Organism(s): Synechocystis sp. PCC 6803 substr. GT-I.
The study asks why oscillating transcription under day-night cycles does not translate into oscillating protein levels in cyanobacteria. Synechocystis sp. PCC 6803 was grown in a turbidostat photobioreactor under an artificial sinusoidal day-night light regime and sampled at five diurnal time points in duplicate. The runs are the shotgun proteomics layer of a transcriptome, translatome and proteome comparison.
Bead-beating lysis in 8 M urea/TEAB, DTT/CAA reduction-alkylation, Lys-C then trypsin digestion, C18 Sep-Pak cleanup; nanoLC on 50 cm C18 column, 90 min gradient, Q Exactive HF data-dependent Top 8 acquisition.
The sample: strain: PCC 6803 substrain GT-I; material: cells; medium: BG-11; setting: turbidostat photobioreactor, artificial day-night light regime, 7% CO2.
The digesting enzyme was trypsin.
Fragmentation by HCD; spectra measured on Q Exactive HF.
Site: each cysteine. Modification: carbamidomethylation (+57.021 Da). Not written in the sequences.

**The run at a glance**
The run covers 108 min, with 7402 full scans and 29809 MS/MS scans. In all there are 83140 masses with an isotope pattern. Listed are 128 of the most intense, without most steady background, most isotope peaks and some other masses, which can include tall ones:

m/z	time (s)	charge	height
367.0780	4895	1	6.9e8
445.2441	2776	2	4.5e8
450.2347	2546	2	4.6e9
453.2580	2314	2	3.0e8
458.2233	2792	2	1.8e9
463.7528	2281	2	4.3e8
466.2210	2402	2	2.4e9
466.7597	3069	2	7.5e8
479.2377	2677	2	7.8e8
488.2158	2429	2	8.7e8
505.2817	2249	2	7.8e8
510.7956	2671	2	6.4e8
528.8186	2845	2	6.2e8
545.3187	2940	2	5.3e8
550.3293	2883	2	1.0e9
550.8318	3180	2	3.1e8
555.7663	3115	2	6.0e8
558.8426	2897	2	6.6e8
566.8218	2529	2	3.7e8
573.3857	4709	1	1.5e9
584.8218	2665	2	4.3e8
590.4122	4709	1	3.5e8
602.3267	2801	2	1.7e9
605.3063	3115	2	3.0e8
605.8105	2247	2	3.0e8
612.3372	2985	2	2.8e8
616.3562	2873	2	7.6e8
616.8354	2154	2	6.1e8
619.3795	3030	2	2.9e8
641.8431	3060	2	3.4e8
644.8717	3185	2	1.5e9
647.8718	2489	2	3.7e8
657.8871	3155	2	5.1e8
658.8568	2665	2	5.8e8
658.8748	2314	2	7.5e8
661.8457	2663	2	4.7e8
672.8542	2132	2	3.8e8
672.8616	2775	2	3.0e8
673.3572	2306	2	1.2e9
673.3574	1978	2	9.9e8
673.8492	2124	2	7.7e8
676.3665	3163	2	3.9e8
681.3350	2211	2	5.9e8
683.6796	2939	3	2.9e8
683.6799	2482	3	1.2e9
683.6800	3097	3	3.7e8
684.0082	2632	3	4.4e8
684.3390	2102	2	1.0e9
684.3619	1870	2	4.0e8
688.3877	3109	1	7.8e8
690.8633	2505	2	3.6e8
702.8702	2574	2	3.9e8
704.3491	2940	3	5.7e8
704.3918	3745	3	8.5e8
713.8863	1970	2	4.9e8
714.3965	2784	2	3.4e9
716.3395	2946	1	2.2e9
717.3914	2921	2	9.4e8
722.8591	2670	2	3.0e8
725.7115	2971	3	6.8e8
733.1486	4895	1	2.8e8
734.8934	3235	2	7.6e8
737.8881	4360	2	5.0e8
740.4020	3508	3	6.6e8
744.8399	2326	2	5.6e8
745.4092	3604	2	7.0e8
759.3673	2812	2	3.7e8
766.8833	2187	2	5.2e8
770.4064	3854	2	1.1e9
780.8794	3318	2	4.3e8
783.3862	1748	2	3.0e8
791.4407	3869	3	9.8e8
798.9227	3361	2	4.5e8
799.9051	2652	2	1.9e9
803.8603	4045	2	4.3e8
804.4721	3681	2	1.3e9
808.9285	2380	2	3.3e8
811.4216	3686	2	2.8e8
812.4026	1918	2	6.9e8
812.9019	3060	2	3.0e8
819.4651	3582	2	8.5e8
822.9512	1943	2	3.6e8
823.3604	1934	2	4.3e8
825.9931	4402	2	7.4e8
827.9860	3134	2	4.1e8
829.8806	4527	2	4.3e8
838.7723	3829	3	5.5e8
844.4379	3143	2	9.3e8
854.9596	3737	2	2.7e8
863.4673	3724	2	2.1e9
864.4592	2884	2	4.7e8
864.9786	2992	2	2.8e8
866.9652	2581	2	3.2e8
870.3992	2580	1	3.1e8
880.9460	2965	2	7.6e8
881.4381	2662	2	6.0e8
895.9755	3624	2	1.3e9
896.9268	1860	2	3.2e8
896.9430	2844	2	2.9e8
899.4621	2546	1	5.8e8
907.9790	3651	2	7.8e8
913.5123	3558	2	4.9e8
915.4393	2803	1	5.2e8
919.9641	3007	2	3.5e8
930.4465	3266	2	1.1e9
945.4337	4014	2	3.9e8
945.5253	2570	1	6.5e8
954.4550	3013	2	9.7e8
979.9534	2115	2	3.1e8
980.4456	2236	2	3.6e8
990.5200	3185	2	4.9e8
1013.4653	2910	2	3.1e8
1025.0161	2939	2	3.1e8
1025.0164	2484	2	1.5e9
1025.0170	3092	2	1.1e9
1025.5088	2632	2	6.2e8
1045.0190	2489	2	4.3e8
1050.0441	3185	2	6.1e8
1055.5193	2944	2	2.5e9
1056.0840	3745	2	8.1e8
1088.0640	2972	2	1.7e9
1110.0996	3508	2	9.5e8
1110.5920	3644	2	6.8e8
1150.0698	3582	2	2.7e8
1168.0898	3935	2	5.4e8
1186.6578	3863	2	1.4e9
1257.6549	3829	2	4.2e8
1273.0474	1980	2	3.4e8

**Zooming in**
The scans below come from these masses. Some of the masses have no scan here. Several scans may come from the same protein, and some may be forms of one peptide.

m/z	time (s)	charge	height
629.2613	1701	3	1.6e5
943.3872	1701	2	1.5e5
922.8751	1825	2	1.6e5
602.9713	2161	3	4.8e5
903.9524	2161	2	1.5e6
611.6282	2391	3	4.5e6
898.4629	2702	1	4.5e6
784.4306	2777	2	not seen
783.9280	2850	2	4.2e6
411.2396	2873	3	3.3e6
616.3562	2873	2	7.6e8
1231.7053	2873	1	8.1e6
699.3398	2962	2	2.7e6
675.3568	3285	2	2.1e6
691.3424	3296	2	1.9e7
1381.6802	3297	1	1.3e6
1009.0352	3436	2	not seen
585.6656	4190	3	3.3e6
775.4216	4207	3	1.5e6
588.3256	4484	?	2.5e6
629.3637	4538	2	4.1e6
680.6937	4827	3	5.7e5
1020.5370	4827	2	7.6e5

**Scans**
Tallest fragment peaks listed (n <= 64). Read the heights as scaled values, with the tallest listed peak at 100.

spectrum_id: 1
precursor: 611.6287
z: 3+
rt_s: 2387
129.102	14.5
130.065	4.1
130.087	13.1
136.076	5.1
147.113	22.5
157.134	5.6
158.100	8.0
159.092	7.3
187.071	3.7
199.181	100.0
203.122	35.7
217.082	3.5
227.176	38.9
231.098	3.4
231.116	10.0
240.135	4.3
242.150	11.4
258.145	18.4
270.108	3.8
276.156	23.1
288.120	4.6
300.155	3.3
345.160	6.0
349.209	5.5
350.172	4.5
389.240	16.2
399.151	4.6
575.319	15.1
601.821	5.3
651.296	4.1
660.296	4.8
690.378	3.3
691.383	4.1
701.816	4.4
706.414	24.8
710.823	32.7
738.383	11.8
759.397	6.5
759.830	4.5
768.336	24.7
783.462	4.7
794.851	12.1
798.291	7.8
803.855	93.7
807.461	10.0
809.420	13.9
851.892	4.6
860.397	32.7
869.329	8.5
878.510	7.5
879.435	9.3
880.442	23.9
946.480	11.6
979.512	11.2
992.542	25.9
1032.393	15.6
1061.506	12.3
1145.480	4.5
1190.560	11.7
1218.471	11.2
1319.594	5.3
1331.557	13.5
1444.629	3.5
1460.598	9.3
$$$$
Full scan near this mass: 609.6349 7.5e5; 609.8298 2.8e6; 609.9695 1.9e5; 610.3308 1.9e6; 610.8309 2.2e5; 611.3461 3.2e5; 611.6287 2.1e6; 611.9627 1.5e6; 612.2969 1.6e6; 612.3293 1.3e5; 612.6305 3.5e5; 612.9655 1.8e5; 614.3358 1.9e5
Rank 1: ILADTEEDHAYWLEK, very high
From: Bacterial ferritin (bfrA, P24602)
Matched peaks: 129.102 (y1-H2O), 130.087 (y1-NH3), 136.076 (imm. Y), 147.113 (y1), 159.092 (imm. W), 187.071 (internal-AD), 199.181 (a2), 217.082 (internal-DT), 227.176 (b2), 231.098 (internal-TE), 258.145 (y2-H2O), 270.108 (internal-ADT-H2O), 276.156 (y2), 288.120 (internal-ADT), 300.155 (internal-LAD), 389.240 (y3), 575.319 (y4), 651.296 (y10-H2O^2+), 660.296 (y10^2+), 701.816 (y11-H2O^2+), 710.823 (y11^2+), 738.383 (y5), 759.830 (y12-NH3^2+), 768.336 (y12^2+), 794.851 (y13-H2O^2+), 803.855 (y13^2+), 809.420 (y6), 851.892 (y14-NH3^2+), 860.397 (y14^2+), 946.480 (y7), 1061.506 (y8), 1319.594 (y10), 1444.629 (b12)

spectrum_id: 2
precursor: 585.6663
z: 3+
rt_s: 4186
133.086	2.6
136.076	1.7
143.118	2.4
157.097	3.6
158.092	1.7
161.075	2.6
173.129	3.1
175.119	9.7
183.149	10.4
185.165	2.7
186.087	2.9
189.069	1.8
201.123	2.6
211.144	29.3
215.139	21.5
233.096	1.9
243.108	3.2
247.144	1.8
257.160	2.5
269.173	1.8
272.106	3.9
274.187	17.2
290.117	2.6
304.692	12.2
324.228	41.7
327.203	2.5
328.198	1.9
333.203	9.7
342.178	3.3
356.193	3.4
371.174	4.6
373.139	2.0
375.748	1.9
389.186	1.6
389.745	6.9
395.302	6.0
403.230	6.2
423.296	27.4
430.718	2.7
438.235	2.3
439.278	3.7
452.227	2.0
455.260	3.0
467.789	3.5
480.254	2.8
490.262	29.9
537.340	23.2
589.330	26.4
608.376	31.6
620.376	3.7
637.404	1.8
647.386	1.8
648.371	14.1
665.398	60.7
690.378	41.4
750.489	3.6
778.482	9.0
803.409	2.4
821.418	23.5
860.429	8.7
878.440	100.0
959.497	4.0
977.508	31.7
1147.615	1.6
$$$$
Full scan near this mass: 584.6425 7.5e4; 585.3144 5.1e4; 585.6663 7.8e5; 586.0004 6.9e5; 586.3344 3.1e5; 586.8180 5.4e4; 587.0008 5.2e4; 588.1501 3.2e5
Rank 1: [Delta:H(2)C(2)]-IALVNAGIVGMTVSEVR, high
From: Nitrogen regulatory protein P-II (glnB, Q55247)
Matched peaks: 157.097 (internal-VG), 158.092 (y1-NH3), 161.075 (internal-GM-CO), 173.129 (internal-TV-CO), 175.119 (y1), 183.149 (a2), 186.087 (internal-NA), 189.069 (internal-GM), 201.123 (internal-TV), 211.144 (b2), 233.096 (internal-MT), 243.108 (internal-NAG), 257.160 (y2-NH3), 272.106 (internal-GMT-H2O), 274.187 (y2), 290.117 (internal-GMT), 324.228 (b3), 327.203 (internal-LVN), 342.178 (internal-VNAG), 356.193 (internal-NAGI), 389.186 (internal-VGMT), 395.302 (a4), 403.230 (y3), 423.296 (b4), 430.718 (y8-H2O^2+), 480.254 (y9-H2O^2+), 490.262 (y4), 537.340 (b5), 589.330 (y5), 608.376 (b6), 637.404 (a7), 647.386 (b7-H2O), 648.371 (b7-NH3), 665.398 (b7), 690.378 (y6), 750.489 (a8), 778.482 (b8), 803.409 (y7-H2O), 821.418 (y7), 860.429 (y8-H2O), 878.440 (y8), 959.497 (y9-H2O), 977.508 (y9), 1147.615 (y11)

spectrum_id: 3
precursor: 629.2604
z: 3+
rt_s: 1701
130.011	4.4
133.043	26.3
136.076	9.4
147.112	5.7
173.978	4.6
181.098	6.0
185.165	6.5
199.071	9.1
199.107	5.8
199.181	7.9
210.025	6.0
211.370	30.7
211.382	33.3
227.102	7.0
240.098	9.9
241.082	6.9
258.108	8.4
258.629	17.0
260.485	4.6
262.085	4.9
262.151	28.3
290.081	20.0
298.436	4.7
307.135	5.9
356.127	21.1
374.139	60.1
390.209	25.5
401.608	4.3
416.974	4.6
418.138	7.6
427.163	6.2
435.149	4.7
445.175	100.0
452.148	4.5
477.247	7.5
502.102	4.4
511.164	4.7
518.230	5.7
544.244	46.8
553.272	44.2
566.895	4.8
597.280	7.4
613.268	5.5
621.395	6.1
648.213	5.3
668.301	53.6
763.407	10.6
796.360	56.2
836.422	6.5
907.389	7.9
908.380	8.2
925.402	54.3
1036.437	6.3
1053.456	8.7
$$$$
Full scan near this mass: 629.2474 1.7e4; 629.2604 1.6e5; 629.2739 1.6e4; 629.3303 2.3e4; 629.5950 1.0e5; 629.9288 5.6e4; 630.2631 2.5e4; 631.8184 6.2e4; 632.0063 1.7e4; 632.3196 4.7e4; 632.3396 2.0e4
Rank 1: [Delta:H(2)C(2)]-EAM[Oxidation]AVCEQEQDYQSR, high
From: Bacterial ferritin (bfrA, P24602)
Matched peaks: 133.043 (imm. C(cam)), 136.076 (imm. Y), 199.107 (a2), 227.102 (b2), 240.098 (internal-EQ-H2O), 258.108 (internal-EQ), 262.085 (internal-CE-CO), 262.151 (y2), 290.081 (internal-CE), 356.127 (b3-H2O), 374.139 (b3), 390.209 (y3), 418.138 (internal-CEQ), 427.163 (b4-H2O), 445.175 (b4), 518.230 (y8-H2O^2+), 544.244 (b5), 553.272 (y4), 668.301 (y5), 796.360 (y6), 907.389 (y7-H2O), 908.380 (y7-NH3), 925.402 (y7), 1036.437 (y8-NH3), 1053.456 (y8)

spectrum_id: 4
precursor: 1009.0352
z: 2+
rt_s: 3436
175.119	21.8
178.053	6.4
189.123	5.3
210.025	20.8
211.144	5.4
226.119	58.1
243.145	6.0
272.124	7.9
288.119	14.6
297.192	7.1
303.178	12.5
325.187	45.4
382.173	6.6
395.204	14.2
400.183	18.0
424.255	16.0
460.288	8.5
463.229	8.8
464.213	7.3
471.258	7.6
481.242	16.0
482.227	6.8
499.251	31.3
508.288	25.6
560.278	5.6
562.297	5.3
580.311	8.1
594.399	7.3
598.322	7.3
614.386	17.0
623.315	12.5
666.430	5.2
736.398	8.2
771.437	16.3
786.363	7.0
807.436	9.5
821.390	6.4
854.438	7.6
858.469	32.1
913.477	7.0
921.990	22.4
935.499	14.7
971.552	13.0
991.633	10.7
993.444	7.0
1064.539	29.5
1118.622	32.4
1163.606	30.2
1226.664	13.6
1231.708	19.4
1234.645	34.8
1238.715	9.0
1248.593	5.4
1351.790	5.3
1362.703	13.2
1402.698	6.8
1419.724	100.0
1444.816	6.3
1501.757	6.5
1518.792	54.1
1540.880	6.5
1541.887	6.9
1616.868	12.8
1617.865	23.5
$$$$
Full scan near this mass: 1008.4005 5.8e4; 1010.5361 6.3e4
Rank 1: TGEIGDGK[Formyl]IFISPVDSVVR, high
From: Nitrogen regulatory protein P-II (glnB, Q55247)
Matched peaks: 175.119 (y1), 288.119 (b3), 460.288 (y4), 771.437 (y7), 786.363 (b8), 858.469 (y8), 971.552 (y9), 1118.622 (y10), 1231.708 (y11), 1444.816 (y13), 1616.868 (y15), 1617.865 (y15 13C)

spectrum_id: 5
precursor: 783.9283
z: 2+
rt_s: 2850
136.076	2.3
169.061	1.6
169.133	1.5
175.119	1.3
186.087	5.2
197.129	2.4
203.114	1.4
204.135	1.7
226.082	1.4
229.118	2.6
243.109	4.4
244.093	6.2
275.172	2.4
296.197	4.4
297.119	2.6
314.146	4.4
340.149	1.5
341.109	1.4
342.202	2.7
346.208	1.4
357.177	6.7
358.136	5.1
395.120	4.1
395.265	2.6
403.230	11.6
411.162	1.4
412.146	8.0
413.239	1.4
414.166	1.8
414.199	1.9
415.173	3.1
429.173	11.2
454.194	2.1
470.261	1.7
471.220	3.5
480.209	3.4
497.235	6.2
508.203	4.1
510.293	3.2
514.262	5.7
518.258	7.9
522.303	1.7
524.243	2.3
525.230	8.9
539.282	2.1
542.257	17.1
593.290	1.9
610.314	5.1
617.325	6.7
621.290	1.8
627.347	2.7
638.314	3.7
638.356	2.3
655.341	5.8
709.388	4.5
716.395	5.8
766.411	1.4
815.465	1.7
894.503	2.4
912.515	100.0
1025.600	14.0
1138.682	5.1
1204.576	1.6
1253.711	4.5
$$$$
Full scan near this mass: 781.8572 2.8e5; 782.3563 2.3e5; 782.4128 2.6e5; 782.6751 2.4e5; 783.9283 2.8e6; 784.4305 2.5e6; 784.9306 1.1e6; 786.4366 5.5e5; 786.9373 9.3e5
Rank 1: ANQDLIPVVVN[Deamidated]GAAGK, very high
From: 4-hydroxy-tetrahydrodipicolinate reductase (dapB, P72642)
Matched peaks: 169.061 (b2-NH3), 169.133 (internal-PV-CO), 186.087 (b2), 197.129 (internal-PV), 204.135 (y2), 229.118 (internal-DL), 243.109 (internal-NQ), 244.093 (internal-QD), 275.172 (y3), 296.197 (internal-PVV), 297.119 (b3-NH3), 314.146 (b3), 342.202 (internal-DLI), 346.208 (y4), 357.177 (internal-QDL), 358.136 (internal-NQD), 395.265 (internal-PVVV), 403.230 (y5), 411.162 (b4-H2O), 412.146 (b4-NH3), 413.239 (internal-VVVN[Deamidated]), 429.173 (b4), 470.261 (internal-QDLI), 471.220 (internal-NQDL), 510.293 (internal-PVVVN[Deamidated]), 514.262 (a5), 518.258 (y6), 524.243 (b5-H2O), 525.230 (b5-NH3), 542.257 (b5), 617.325 (y7), 627.347 (a6), 638.314 (b6-NH3), 655.341 (b6), 716.395 (y8), 815.465 (y9), 912.515 (y10), 1025.600 (y11), 1138.682 (y12), 1253.711 (y13)

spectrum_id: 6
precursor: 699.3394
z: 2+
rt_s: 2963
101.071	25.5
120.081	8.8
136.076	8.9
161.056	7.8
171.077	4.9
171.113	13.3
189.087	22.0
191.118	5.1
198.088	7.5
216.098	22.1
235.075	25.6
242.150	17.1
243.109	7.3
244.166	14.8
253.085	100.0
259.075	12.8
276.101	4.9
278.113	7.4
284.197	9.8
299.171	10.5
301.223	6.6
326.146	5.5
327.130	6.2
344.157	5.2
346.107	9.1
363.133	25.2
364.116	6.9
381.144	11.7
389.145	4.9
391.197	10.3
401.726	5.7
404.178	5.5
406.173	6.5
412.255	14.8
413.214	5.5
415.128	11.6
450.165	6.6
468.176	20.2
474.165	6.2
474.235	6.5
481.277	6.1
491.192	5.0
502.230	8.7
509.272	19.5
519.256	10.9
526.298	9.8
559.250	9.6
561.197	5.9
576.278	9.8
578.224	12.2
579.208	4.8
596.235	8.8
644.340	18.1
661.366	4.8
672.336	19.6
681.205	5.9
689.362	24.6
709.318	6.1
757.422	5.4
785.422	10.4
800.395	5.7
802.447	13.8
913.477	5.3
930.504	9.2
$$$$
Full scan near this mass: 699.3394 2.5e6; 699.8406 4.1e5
Rank 1: IGLQNYLQSQM[Oxidation]S, very high
From: Bacterial ferritin (bfrA, P24602)
Matched peaks: 101.071 (imm. Q), 136.076 (imm. Y), 171.113 (b2), 189.087 (y2-CH4SO), 198.088 (internal-QS-H2O), 216.098 (internal-QS), 235.075 (y2-H2O), 242.150 (internal-LQ), 243.109 (internal-QN), 253.085 (y2), 276.101 (internal-QM[Oxidation]), 278.113 (internal-NY), 284.197 (b3), 299.171 (internal-GLQ), 326.146 (internal-QSQ-H2O), 344.157 (internal-QSQ), 363.133 (y3-H2O), 364.116 (y3-NH3), 381.144 (y3), 391.197 (internal-NYL), 404.178 (y4-CH4SO), 406.173 (internal-QNY), 412.255 (b4), 413.214 (internal-GLQN), 450.165 (y4-H2O), 468.176 (y4), 491.192 (internal-QSQM[Oxidation]), 509.272 (b5-NH3), 519.256 (internal-LQNY), 526.298 (b5), 578.224 (y5-H2O), 579.208 (y5-NH3), 596.235 (y5), 661.366 (a6), 672.336 (b6-NH3), 689.362 (b6), 709.318 (y6), 785.422 (b7-NH3), 802.447 (b7), 913.477 (b8-NH3), 930.504 (b8)

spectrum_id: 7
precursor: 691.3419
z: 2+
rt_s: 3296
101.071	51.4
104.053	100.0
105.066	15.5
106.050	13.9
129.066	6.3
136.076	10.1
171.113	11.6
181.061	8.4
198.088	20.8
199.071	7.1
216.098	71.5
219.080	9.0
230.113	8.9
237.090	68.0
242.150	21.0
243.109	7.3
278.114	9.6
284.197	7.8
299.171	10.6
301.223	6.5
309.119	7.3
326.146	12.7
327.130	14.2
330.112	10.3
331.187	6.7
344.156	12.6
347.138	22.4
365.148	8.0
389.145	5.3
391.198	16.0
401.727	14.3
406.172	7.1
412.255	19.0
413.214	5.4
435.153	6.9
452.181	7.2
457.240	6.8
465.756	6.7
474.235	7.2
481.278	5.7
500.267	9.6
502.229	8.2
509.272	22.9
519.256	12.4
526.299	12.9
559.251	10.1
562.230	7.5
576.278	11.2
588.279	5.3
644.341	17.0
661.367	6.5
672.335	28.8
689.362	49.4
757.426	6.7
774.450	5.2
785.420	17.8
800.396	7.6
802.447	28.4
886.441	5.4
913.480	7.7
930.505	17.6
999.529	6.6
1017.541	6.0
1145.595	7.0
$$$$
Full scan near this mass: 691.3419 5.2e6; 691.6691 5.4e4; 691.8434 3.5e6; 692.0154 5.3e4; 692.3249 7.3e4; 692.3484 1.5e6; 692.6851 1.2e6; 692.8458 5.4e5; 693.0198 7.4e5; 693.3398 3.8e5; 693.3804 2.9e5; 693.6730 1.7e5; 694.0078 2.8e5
Relative to scan 6, the neutral mass is about 15.99 Da lighter. Recurring here: that scan's b2, b3, b4, b5, b6, b7 and b8. Moved by the same mass: scan 6's y2 to 237.090, y3 to 365.148, y4 to 452.181.
Rank 1: IGLQNYLQSQMS, very high
From: Bacterial ferritin (bfrA, P24602)
Matched peaks: 101.071 (imm. Q), 104.053 (imm. M), 106.050 (y1), 136.076 (imm. Y), 171.113 (b2), 198.088 (internal-QS-H2O), 216.098 (internal-QS), 219.080 (y2-H2O), 237.090 (y2), 242.150 (internal-LQ), 243.109 (internal-QN), 278.114 (internal-NY), 284.197 (b3), 299.171 (internal-GLQ), 326.146 (internal-QSQ-H2O), 344.156 (internal-QSQ), 347.138 (y3-H2O), 365.148 (y3), 391.198 (internal-NYL), 406.172 (internal-QNY), 412.255 (b4), 413.214 (internal-GLQN), 435.153 (y4-NH3), 452.181 (y4), 457.240 (internal-LQSQ), 509.272 (b5-NH3), 519.256 (internal-LQNY), 526.299 (b5), 562.230 (y5-H2O), 661.367 (a6), 672.335 (b6-NH3), 689.362 (b6), 774.450 (a7), 785.420 (b7-NH3), 802.447 (b7), 913.480 (b8-NH3), 930.505 (b8), 999.529 (b9-H2O), 1017.541 (b9), 1145.595 (b10)

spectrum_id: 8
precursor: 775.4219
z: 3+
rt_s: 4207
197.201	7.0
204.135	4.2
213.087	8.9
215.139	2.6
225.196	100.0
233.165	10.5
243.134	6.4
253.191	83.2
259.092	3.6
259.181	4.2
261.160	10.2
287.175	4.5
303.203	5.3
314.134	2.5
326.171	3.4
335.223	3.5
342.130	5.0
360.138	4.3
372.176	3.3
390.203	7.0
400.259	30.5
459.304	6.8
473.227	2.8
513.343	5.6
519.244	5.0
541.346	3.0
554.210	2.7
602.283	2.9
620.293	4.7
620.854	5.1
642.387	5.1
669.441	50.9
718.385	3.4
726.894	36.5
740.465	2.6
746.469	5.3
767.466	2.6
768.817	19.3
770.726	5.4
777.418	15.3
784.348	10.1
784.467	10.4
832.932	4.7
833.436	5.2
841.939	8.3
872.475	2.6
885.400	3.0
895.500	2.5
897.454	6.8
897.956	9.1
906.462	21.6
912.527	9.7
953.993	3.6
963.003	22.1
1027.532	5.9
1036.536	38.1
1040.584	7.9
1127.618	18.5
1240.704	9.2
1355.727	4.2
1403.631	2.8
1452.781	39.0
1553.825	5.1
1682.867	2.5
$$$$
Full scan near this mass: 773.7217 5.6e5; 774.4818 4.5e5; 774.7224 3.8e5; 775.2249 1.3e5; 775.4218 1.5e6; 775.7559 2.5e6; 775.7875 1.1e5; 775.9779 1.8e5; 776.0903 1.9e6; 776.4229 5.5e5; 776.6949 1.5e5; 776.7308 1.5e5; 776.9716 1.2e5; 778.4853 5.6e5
Rank 1: [Delta:H(2)C(2)]-ILFLEETPDLSQQDPIRVGK, moderate
From: Bacterial ferritin (bfrA, P24602), if the peptide is right
Matched peaks: 204.135 (y2), 213.087 (internal-PD), 215.139 (internal-LE-CO), 225.196 (a2), 233.165 (internal-LF-CO), 243.134 (internal-LE), 253.191 (b2), 259.092 (internal-EE), 261.160 (internal-LF), 303.203 (y3), 314.134 (internal-TPD), 326.171 (internal-PDL), 335.223 (y6^2+), 342.130 (internal-EET-H2O), 360.138 (internal-EET), 372.176 (internal-LEE), 390.203 (internal-FLE), 400.259 (b3), 459.304 (y4), 473.227 (internal-LEET), 513.343 (b4), 519.244 (internal-FLEE), 620.854 (y11^2+), 642.387 (b5), 669.441 (y6), 718.385 (y13-NH3^2+), 726.894 (y13^2+), 777.418 (y14^2+), 784.467 (y7), 832.932 (y15-H2O^2+), 833.436 (y15-H2O^2+ 13C), 841.939 (y15^2+), 872.475 (b7), 895.500 (y8-NH3), 897.454 (y16-H2O^2+), 897.956 (y16-H2O^2+ 13C), 906.462 (y16^2+), 912.527 (y8), 953.993 (y17-H2O^2+), 963.003 (y17^2+), 1027.532 (y18-H2O^2+), 1036.536 (y18^2+), 1040.584 (y9), 1127.618 (y10), 1240.704 (y11), 1355.727 (y12), 1452.781 (y13), 1553.825 (y14), 1682.867 (y15)

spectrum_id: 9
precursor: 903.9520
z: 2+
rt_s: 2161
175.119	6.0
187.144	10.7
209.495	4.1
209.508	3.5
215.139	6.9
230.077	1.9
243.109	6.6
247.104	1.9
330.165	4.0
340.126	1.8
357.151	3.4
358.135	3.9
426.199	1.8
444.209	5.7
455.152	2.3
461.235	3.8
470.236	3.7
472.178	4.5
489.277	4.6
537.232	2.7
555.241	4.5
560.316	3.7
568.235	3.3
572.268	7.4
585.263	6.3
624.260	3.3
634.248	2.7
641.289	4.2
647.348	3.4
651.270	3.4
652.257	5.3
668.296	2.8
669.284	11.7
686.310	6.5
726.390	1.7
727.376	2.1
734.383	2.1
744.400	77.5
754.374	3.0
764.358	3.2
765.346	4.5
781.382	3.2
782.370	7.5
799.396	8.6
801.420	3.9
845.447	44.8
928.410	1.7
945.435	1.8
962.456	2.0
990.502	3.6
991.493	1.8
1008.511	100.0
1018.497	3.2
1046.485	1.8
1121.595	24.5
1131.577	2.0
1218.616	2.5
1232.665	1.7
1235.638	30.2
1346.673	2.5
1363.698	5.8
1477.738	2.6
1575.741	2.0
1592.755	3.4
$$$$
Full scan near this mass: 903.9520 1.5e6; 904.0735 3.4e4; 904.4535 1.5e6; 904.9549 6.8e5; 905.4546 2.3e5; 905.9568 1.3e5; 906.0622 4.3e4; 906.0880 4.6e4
Rank 1: TLDNQNIYTPSASNIR, very high
From: Slr1407 protein (slr1407, P73593)
Matched peaks: 175.119 (y1), 187.144 (a2), 215.139 (b2), 230.077 (internal-DN), 243.109 (internal-NQ), 330.165 (b3), 357.151 (internal-NQN), 358.135 (internal-DNQ), 426.199 (b4-H2O), 444.209 (b4), 470.236 (internal-NQNI), 472.178 (internal-DNQN), 489.277 (y4), 555.241 (b5-NH3), 560.316 (y5), 572.268 (b5), 647.348 (y6), 668.296 (b6-H2O), 669.284 (b6-NH3), 686.310 (b6), 726.390 (y7-H2O), 727.376 (y7-NH3), 744.400 (y7), 781.382 (b7-H2O), 782.370 (b7-NH3), 799.396 (b7), 845.447 (y8), 945.435 (b8-NH3), 962.456 (b8), 990.502 (y9-H2O), 991.493 (y9-NH3), 1008.511 (y9), 1046.485 (b9-NH3), 1121.595 (y10), 1218.616 (y11-NH3), 1235.638 (y11), 1346.673 (y12-NH3), 1363.698 (y12), 1477.738 (y13), 1575.741 (y14-NH3), 1592.755 (y14)

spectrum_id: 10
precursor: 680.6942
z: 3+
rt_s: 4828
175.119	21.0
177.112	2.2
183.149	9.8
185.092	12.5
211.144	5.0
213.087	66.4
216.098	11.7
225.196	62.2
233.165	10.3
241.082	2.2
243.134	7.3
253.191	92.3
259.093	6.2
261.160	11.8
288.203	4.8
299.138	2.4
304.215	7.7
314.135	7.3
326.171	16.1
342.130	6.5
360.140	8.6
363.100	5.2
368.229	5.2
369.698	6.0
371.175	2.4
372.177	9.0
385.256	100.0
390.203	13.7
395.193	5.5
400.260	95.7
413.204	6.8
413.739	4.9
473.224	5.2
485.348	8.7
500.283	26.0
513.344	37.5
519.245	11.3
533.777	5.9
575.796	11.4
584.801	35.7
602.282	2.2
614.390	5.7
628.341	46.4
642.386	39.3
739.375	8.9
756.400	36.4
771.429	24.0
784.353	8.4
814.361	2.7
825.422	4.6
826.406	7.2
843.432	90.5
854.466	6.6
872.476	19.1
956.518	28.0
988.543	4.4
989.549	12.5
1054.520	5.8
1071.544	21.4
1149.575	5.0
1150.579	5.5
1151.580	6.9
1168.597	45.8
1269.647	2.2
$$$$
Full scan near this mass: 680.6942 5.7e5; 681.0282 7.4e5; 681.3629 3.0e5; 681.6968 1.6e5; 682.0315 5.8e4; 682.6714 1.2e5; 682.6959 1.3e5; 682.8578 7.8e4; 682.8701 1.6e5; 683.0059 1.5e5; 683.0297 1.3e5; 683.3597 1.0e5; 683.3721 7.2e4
Rank 1: [Delta:H(2)C(2)]-ILFLEETPDLSQQDPIR, high
From: Bacterial ferritin (bfrA, P24602)
Matched peaks: 175.119 (y1), 183.149 (internal-PI-CO), 185.092 (internal-PD-CO), 211.144 (internal-PI), 213.087 (internal-PD), 216.098 (internal-SQ), 225.196 (a2), 233.165 (internal-LF-CO), 241.082 (internal-EE-H2O), 243.134 (internal-LE), 253.191 (b2), 259.093 (internal-EE), 261.160 (internal-LF), 288.203 (y2), 314.135 (internal-TPD), 326.171 (internal-PDL), 342.130 (internal-EET-H2O), 360.140 (internal-EET), 368.229 (y3-NH3), 369.698 (y6-H2O^2+), 372.177 (internal-LEE), 385.256 (y3), 390.203 (internal-FLE), 400.260 (b3), 413.204 (internal-PDLS), 473.224 (internal-LEET), 485.348 (a4), 500.283 (y4), 513.344 (b4), 519.245 (internal-FLEE), 575.796 (y10-H2O^2+), 584.801 (y10^2+), 614.390 (a5), 628.341 (y5), 642.386 (b5), 739.375 (y6-NH3), 756.400 (y6), 771.429 (b6), 825.422 (y7-H2O), 826.406 (y7-NH3), 843.432 (y7), 854.466 (b7-H2O), 872.476 (b7), 956.518 (y8), 1054.520 (y9-NH3), 1071.544 (y9), 1150.579 (y10-H2O), 1151.580 (y10-NH3), 1168.597 (y10), 1269.647 (y11)

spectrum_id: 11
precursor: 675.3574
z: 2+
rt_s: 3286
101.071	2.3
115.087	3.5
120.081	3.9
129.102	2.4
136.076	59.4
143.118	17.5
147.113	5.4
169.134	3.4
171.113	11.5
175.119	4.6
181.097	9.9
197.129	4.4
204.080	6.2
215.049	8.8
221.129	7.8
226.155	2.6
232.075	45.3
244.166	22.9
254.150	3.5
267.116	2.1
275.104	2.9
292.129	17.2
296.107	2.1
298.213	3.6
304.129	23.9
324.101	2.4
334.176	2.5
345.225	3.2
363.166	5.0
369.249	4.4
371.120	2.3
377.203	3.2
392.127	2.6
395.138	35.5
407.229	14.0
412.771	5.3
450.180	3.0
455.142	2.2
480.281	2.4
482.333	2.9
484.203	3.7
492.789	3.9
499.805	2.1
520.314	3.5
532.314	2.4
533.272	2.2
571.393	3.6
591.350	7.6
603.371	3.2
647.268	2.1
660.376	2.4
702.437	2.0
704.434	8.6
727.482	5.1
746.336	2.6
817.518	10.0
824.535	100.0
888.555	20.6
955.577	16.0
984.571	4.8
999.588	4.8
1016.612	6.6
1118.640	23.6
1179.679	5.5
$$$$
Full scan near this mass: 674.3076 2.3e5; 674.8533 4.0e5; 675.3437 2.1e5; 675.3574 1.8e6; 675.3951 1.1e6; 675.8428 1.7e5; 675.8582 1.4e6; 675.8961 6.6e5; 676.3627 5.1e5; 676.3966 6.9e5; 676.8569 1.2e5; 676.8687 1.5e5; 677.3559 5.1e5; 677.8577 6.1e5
Rank 1: ACYMPGVLLGIR, very high
From: 4-hydroxy-tetrahydrodipicolinate reductase (dapB, P72642)
Matched peaks: 136.076 (imm. Y), 175.119 (y1), 204.080 (a2), 232.075 (b2), 254.150 (internal-PGV), 296.107 (internal-CY-CO), 324.101 (internal-CY), 345.225 (y3), 395.138 (b3), 412.771 (y8^2+), 455.142 (internal-CYM), 571.393 (y5), 727.482 (y7), 824.535 (y8), 955.577 (y9), 1118.640 (y10)
Likely also present: AVYQALLAIYPK (2+), giving 147.113 (y1), 171.113 (b2), 244.166 (y2), 334.176 (b3), 407.229 (y3), 520.314 (y4), 533.272 (b5), 591.350 (y5), 704.434 (y6), 817.518 (y7), 888.555 (y8), 1016.612 (y9), 1179.679 (y10)

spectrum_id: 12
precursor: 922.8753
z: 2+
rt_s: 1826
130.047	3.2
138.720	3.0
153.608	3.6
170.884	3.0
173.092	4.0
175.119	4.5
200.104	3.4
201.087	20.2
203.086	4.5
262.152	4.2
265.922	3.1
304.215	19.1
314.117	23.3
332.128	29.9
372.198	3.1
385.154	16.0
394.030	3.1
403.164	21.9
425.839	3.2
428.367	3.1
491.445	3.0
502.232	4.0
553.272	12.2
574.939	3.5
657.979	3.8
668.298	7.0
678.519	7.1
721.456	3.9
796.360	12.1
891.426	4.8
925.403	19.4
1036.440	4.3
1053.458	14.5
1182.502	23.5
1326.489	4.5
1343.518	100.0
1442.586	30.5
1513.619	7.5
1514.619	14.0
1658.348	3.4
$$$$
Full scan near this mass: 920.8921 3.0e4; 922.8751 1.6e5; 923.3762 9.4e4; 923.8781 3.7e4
Rank 1: EAMAVCEQ[Deamidated]EQDYQSR, low
From: Bacterial ferritin (bfrA, P24602), if the peptide is right
Matched peaks: 173.092 (a2), 175.119 (y1), 201.087 (b2), 203.086 (internal-AM), 262.152 (y2), 314.117 (b3-H2O), 332.128 (b3), 372.198 (y3-H2O), 385.154 (b4-H2O), 403.164 (b4), 502.232 (b5), 553.272 (y4), 668.298 (y5), 796.360 (y6), 925.403 (y7), 1036.440 (y8-H2O), 1326.489 (y10-NH3), 1343.518 (y10), 1442.586 (y11), 1513.619 (y12)

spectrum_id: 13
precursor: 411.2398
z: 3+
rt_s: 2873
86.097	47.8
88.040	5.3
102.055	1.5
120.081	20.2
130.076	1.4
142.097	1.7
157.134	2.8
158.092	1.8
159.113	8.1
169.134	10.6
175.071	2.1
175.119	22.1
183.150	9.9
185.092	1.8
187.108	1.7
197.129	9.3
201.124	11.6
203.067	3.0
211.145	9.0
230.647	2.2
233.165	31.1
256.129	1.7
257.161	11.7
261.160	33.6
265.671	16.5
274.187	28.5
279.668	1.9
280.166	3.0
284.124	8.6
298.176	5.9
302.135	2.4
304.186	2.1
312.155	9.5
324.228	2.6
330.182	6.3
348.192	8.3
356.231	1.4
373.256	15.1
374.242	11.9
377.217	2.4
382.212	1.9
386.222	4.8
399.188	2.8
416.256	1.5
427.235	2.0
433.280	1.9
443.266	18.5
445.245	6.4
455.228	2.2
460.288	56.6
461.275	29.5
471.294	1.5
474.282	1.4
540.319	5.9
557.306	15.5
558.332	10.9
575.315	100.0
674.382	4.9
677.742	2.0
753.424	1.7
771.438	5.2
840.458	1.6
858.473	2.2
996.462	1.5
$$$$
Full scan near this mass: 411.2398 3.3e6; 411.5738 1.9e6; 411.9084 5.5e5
Relative to scan 4, the neutral mass is about 785.36 Da lighter. The peaks in common include scan 4's y1, y4, y7 and y8.
Rank 1: IFISPVDSVVR, very high
From: Nitrogen regulatory protein P-II (glnB, Q55247)
Matched peaks: 86.097 (imm. L/I), 88.040 (imm. D), 120.081 (imm. F), 158.092 (y1-NH3), 159.113 (internal-SV-CO), 169.134 (internal-PV-CO), 175.071 (internal-DS-CO), 175.119 (y1), 185.092 (internal-SP), 187.108 (internal-SV), 197.129 (internal-PV), 201.124 (internal-IS), 203.067 (internal-DS), 230.647 (y4^2+), 233.165 (a2), 257.161 (y2-NH3), 261.160 (b2), 274.187 (y2), 280.166 (internal-ISP-H2O), 284.124 (internal-VDS-H2O), 298.176 (internal-ISP), 302.135 (internal-VDS), 312.155 (internal-PVD), 330.182 (internal-FIS-H2O), 348.192 (internal-FIS), 356.231 (b3-H2O), 373.256 (y3), 374.242 (b3), 377.217 (y7-H2O^2+), 386.222 (y7^2+), 399.188 (internal-SPVD), 433.280 (a4), 443.266 (b4-H2O), 445.245 (internal-FISP), 460.288 (y4), 461.275 (b4), 540.319 (b5-H2O), 557.306 (y5-H2O), 558.332 (b5), 575.315 (y5), 674.382 (y6), 753.424 (y7-H2O), 771.438 (y7), 840.458 (y8-H2O), 858.473 (y8)

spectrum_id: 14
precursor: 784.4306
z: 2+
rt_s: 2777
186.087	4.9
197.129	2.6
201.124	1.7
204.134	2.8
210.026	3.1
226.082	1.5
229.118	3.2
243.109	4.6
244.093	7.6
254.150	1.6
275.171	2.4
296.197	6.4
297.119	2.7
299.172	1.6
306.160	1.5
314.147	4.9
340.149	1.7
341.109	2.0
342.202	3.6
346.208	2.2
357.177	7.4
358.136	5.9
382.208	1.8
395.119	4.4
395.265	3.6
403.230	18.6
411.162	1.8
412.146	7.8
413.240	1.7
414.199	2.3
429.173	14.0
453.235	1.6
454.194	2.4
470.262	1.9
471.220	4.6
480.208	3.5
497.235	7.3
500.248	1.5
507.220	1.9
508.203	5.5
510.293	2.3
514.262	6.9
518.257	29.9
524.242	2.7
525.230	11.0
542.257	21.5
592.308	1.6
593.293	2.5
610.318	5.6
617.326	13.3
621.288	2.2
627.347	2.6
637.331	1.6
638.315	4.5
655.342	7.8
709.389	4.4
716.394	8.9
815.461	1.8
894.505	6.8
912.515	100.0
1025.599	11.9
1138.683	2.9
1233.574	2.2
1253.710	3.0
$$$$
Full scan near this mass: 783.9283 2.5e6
Rank 1: ANQDLIPVVVN[Deamidated]GAAGK selected as M+1, high
From: 4-hydroxy-tetrahydrodipicolinate reductase (dapB, P72642)
Matched peaks: 186.087 (b2), 197.129 (internal-PV), 201.124 (internal-DL-CO), 204.134 (y2), 229.118 (internal-DL), 243.109 (internal-NQ), 244.093 (internal-QD), 275.171 (y3), 296.197 (internal-PVV), 297.119 (b3-NH3), 314.147 (b3), 342.202 (internal-DLI), 346.208 (y4), 357.177 (internal-QDL), 358.136 (internal-NQD), 395.265 (internal-PVVV), 403.230 (y5), 411.162 (b4-H2O), 412.146 (b4-NH3), 413.240 (internal-VVVN[Deamidated]), 429.173 (b4), 470.262 (internal-QDLI), 471.220 (internal-NQDL), 510.293 (internal-PVVVN[Deamidated]), 514.262 (a5), 518.257 (y6), 524.242 (b5-H2O), 525.230 (b5-NH3), 542.257 (b5), 617.326 (y7), 627.347 (a6), 637.331 (b6-H2O), 638.315 (b6-NH3), 655.342 (b6), 716.394 (y8), 815.461 (y9), 912.515 (y10), 1025.599 (y11), 1138.683 (y12), 1253.710 (y13)

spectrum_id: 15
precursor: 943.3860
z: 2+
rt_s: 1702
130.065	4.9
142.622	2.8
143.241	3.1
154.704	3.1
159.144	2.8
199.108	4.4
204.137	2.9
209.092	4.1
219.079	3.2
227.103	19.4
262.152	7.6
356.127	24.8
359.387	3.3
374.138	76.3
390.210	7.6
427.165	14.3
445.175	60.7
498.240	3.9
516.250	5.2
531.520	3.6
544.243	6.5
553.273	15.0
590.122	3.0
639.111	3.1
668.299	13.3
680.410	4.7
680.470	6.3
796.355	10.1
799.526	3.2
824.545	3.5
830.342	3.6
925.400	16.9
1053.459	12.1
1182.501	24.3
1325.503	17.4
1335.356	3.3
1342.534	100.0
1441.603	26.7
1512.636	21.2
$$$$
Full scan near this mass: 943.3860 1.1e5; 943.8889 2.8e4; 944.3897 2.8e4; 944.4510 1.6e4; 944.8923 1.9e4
The same neutral mass as scan 3, at another charge and at about the same time. Recurring here: scan 3's b5, y2, y3, y4, y5, y6, y7 and y8.
Rank 1: [Delta:H(2)C(2)]-EAM[Oxidation]AVCEQEQDYQSR, high
From: Bacterial ferritin (bfrA, P24602)
Matched peaks: 199.108 (a2), 209.092 (b2-H2O), 219.079 (internal-AM[Oxidation]), 227.103 (b2), 262.152 (y2), 356.127 (b3-H2O), 374.138 (b3), 390.210 (y3), 427.165 (b4-H2O), 445.175 (b4), 516.250 (a5), 544.243 (b5), 553.273 (y4), 668.299 (y5), 796.355 (y6), 830.342 (y13^2+), 925.400 (y7), 1053.459 (y8), 1182.501 (y9), 1325.503 (y10-NH3), 1342.534 (y10), 1441.603 (y11), 1512.636 (y12)

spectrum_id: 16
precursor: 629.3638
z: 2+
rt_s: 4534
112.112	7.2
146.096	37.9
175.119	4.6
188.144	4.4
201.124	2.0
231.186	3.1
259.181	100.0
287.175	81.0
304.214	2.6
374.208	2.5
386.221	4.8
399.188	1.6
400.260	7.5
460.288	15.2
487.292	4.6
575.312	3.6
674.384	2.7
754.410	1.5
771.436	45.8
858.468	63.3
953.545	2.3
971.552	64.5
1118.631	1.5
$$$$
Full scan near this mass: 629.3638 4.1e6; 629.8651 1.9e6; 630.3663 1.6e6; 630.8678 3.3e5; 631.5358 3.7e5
Against scan 13, this peptide measures about 26.02 Da heavier. The peaks in common include that scan's y1, y4, y5, y6, y7, y7^2+ and y8. Moved by the same mass: scan 13's b2 to 287.175, b3 to 400.260, b4 to 487.292.
Rank 1: [Delta:H(2)C(2)]-IFISPVDSVVR, high
From: Nitrogen regulatory protein P-II (glnB, Q55247)
Matched peaks: 112.112 (a1), 175.119 (y1), 201.124 (internal-IS), 259.181 (a2), 287.175 (b2), 386.221 (y7^2+), 399.188 (internal-SPVD), 400.260 (b3), 460.288 (y4), 487.292 (b4), 575.312 (y5), 674.384 (y6), 754.410 (y7-NH3), 771.436 (y7), 858.468 (y8), 953.545 (y9-H2O), 971.552 (y9), 1118.631 (y10)

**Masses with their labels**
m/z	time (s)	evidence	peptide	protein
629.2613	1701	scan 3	[Delta:H(2)C(2)]-EAM[Oxidation]AVCEQEQDYQSR	bfrA
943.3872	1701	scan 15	[Delta:H(2)C(2)]-EAM[Oxidation]AVCEQEQDYQSR	bfrA
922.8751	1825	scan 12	EAMAVCEQ[Deamidated]EQDYQSR (only a guess)	bfrA, if the peptide is right
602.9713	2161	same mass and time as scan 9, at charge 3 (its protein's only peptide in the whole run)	TLDNQNIYTPSASNIR	Slr1407 protein (P73593) (rests on one peptide)
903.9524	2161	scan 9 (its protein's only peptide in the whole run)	TLDNQNIYTPSASNIR	Slr1407 protein (P73593) (rests on one peptide)
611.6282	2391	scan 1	ILADTEEDHAYWLEK	bfrA
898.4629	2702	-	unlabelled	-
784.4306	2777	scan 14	ANQDLIPVVVN[Deamidated]GAAGK selected as M+1	dapB
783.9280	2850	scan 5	ANQDLIPVVVN[Deamidated]GAAGK	dapB
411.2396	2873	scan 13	IFISPVDSVVR	glnB
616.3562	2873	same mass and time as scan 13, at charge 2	IFISPVDSVVR	glnB
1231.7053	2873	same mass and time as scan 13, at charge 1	IFISPVDSVVR	glnB
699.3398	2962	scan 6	IGLQNYLQSQM[Oxidation]S	bfrA
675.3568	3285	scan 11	ACYMPGVLLGIR	dapB
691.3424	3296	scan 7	IGLQNYLQSQMS	bfrA
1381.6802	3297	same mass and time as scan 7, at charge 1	IGLQNYLQSQMS	bfrA
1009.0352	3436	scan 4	TGEIGDGK[Formyl]IFISPVDSVVR	glnB
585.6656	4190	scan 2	[Delta:H(2)C(2)]-IALVNAGIVGMTVSEVR	glnB
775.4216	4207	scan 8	[Delta:H(2)C(2)]-ILFLEETPDLSQQDPIRVGK (uncertain)	bfrA, if the peptide is right
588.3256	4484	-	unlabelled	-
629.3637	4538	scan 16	[Delta:H(2)C(2)]-IFISPVDSVVR	glnB
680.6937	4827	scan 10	[Delta:H(2)C(2)]-ILFLEETPDLSQQDPIR	bfrA
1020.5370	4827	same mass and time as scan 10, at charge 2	[Delta:H(2)C(2)]-ILFLEETPDLSQQDPIR	bfrA

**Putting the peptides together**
- Scans 1, 3, 6, 7, 10 and 15: 4 peptides of Bacterial ferritin (bfrA, P24602). These scans cover residues 62-78, 103-117, 123-137 and 145-156 of its 156 residues. Scans 8 and 12 may belong here too.
- Scans 2, 4, 13 and 16: 3 peptides of Nitrogen regulatory protein P-II (glnB, Q55247). These scans cover residues 18-34 and 83-101 of its 112 residues.
- Scans 5, 11 and 14: 2 peptides of 4-hydroxy-tetrahydrodipicolinate reductase (dapB, P72642). These scans cover residues 2-17 and 248-259 of its 275 residues.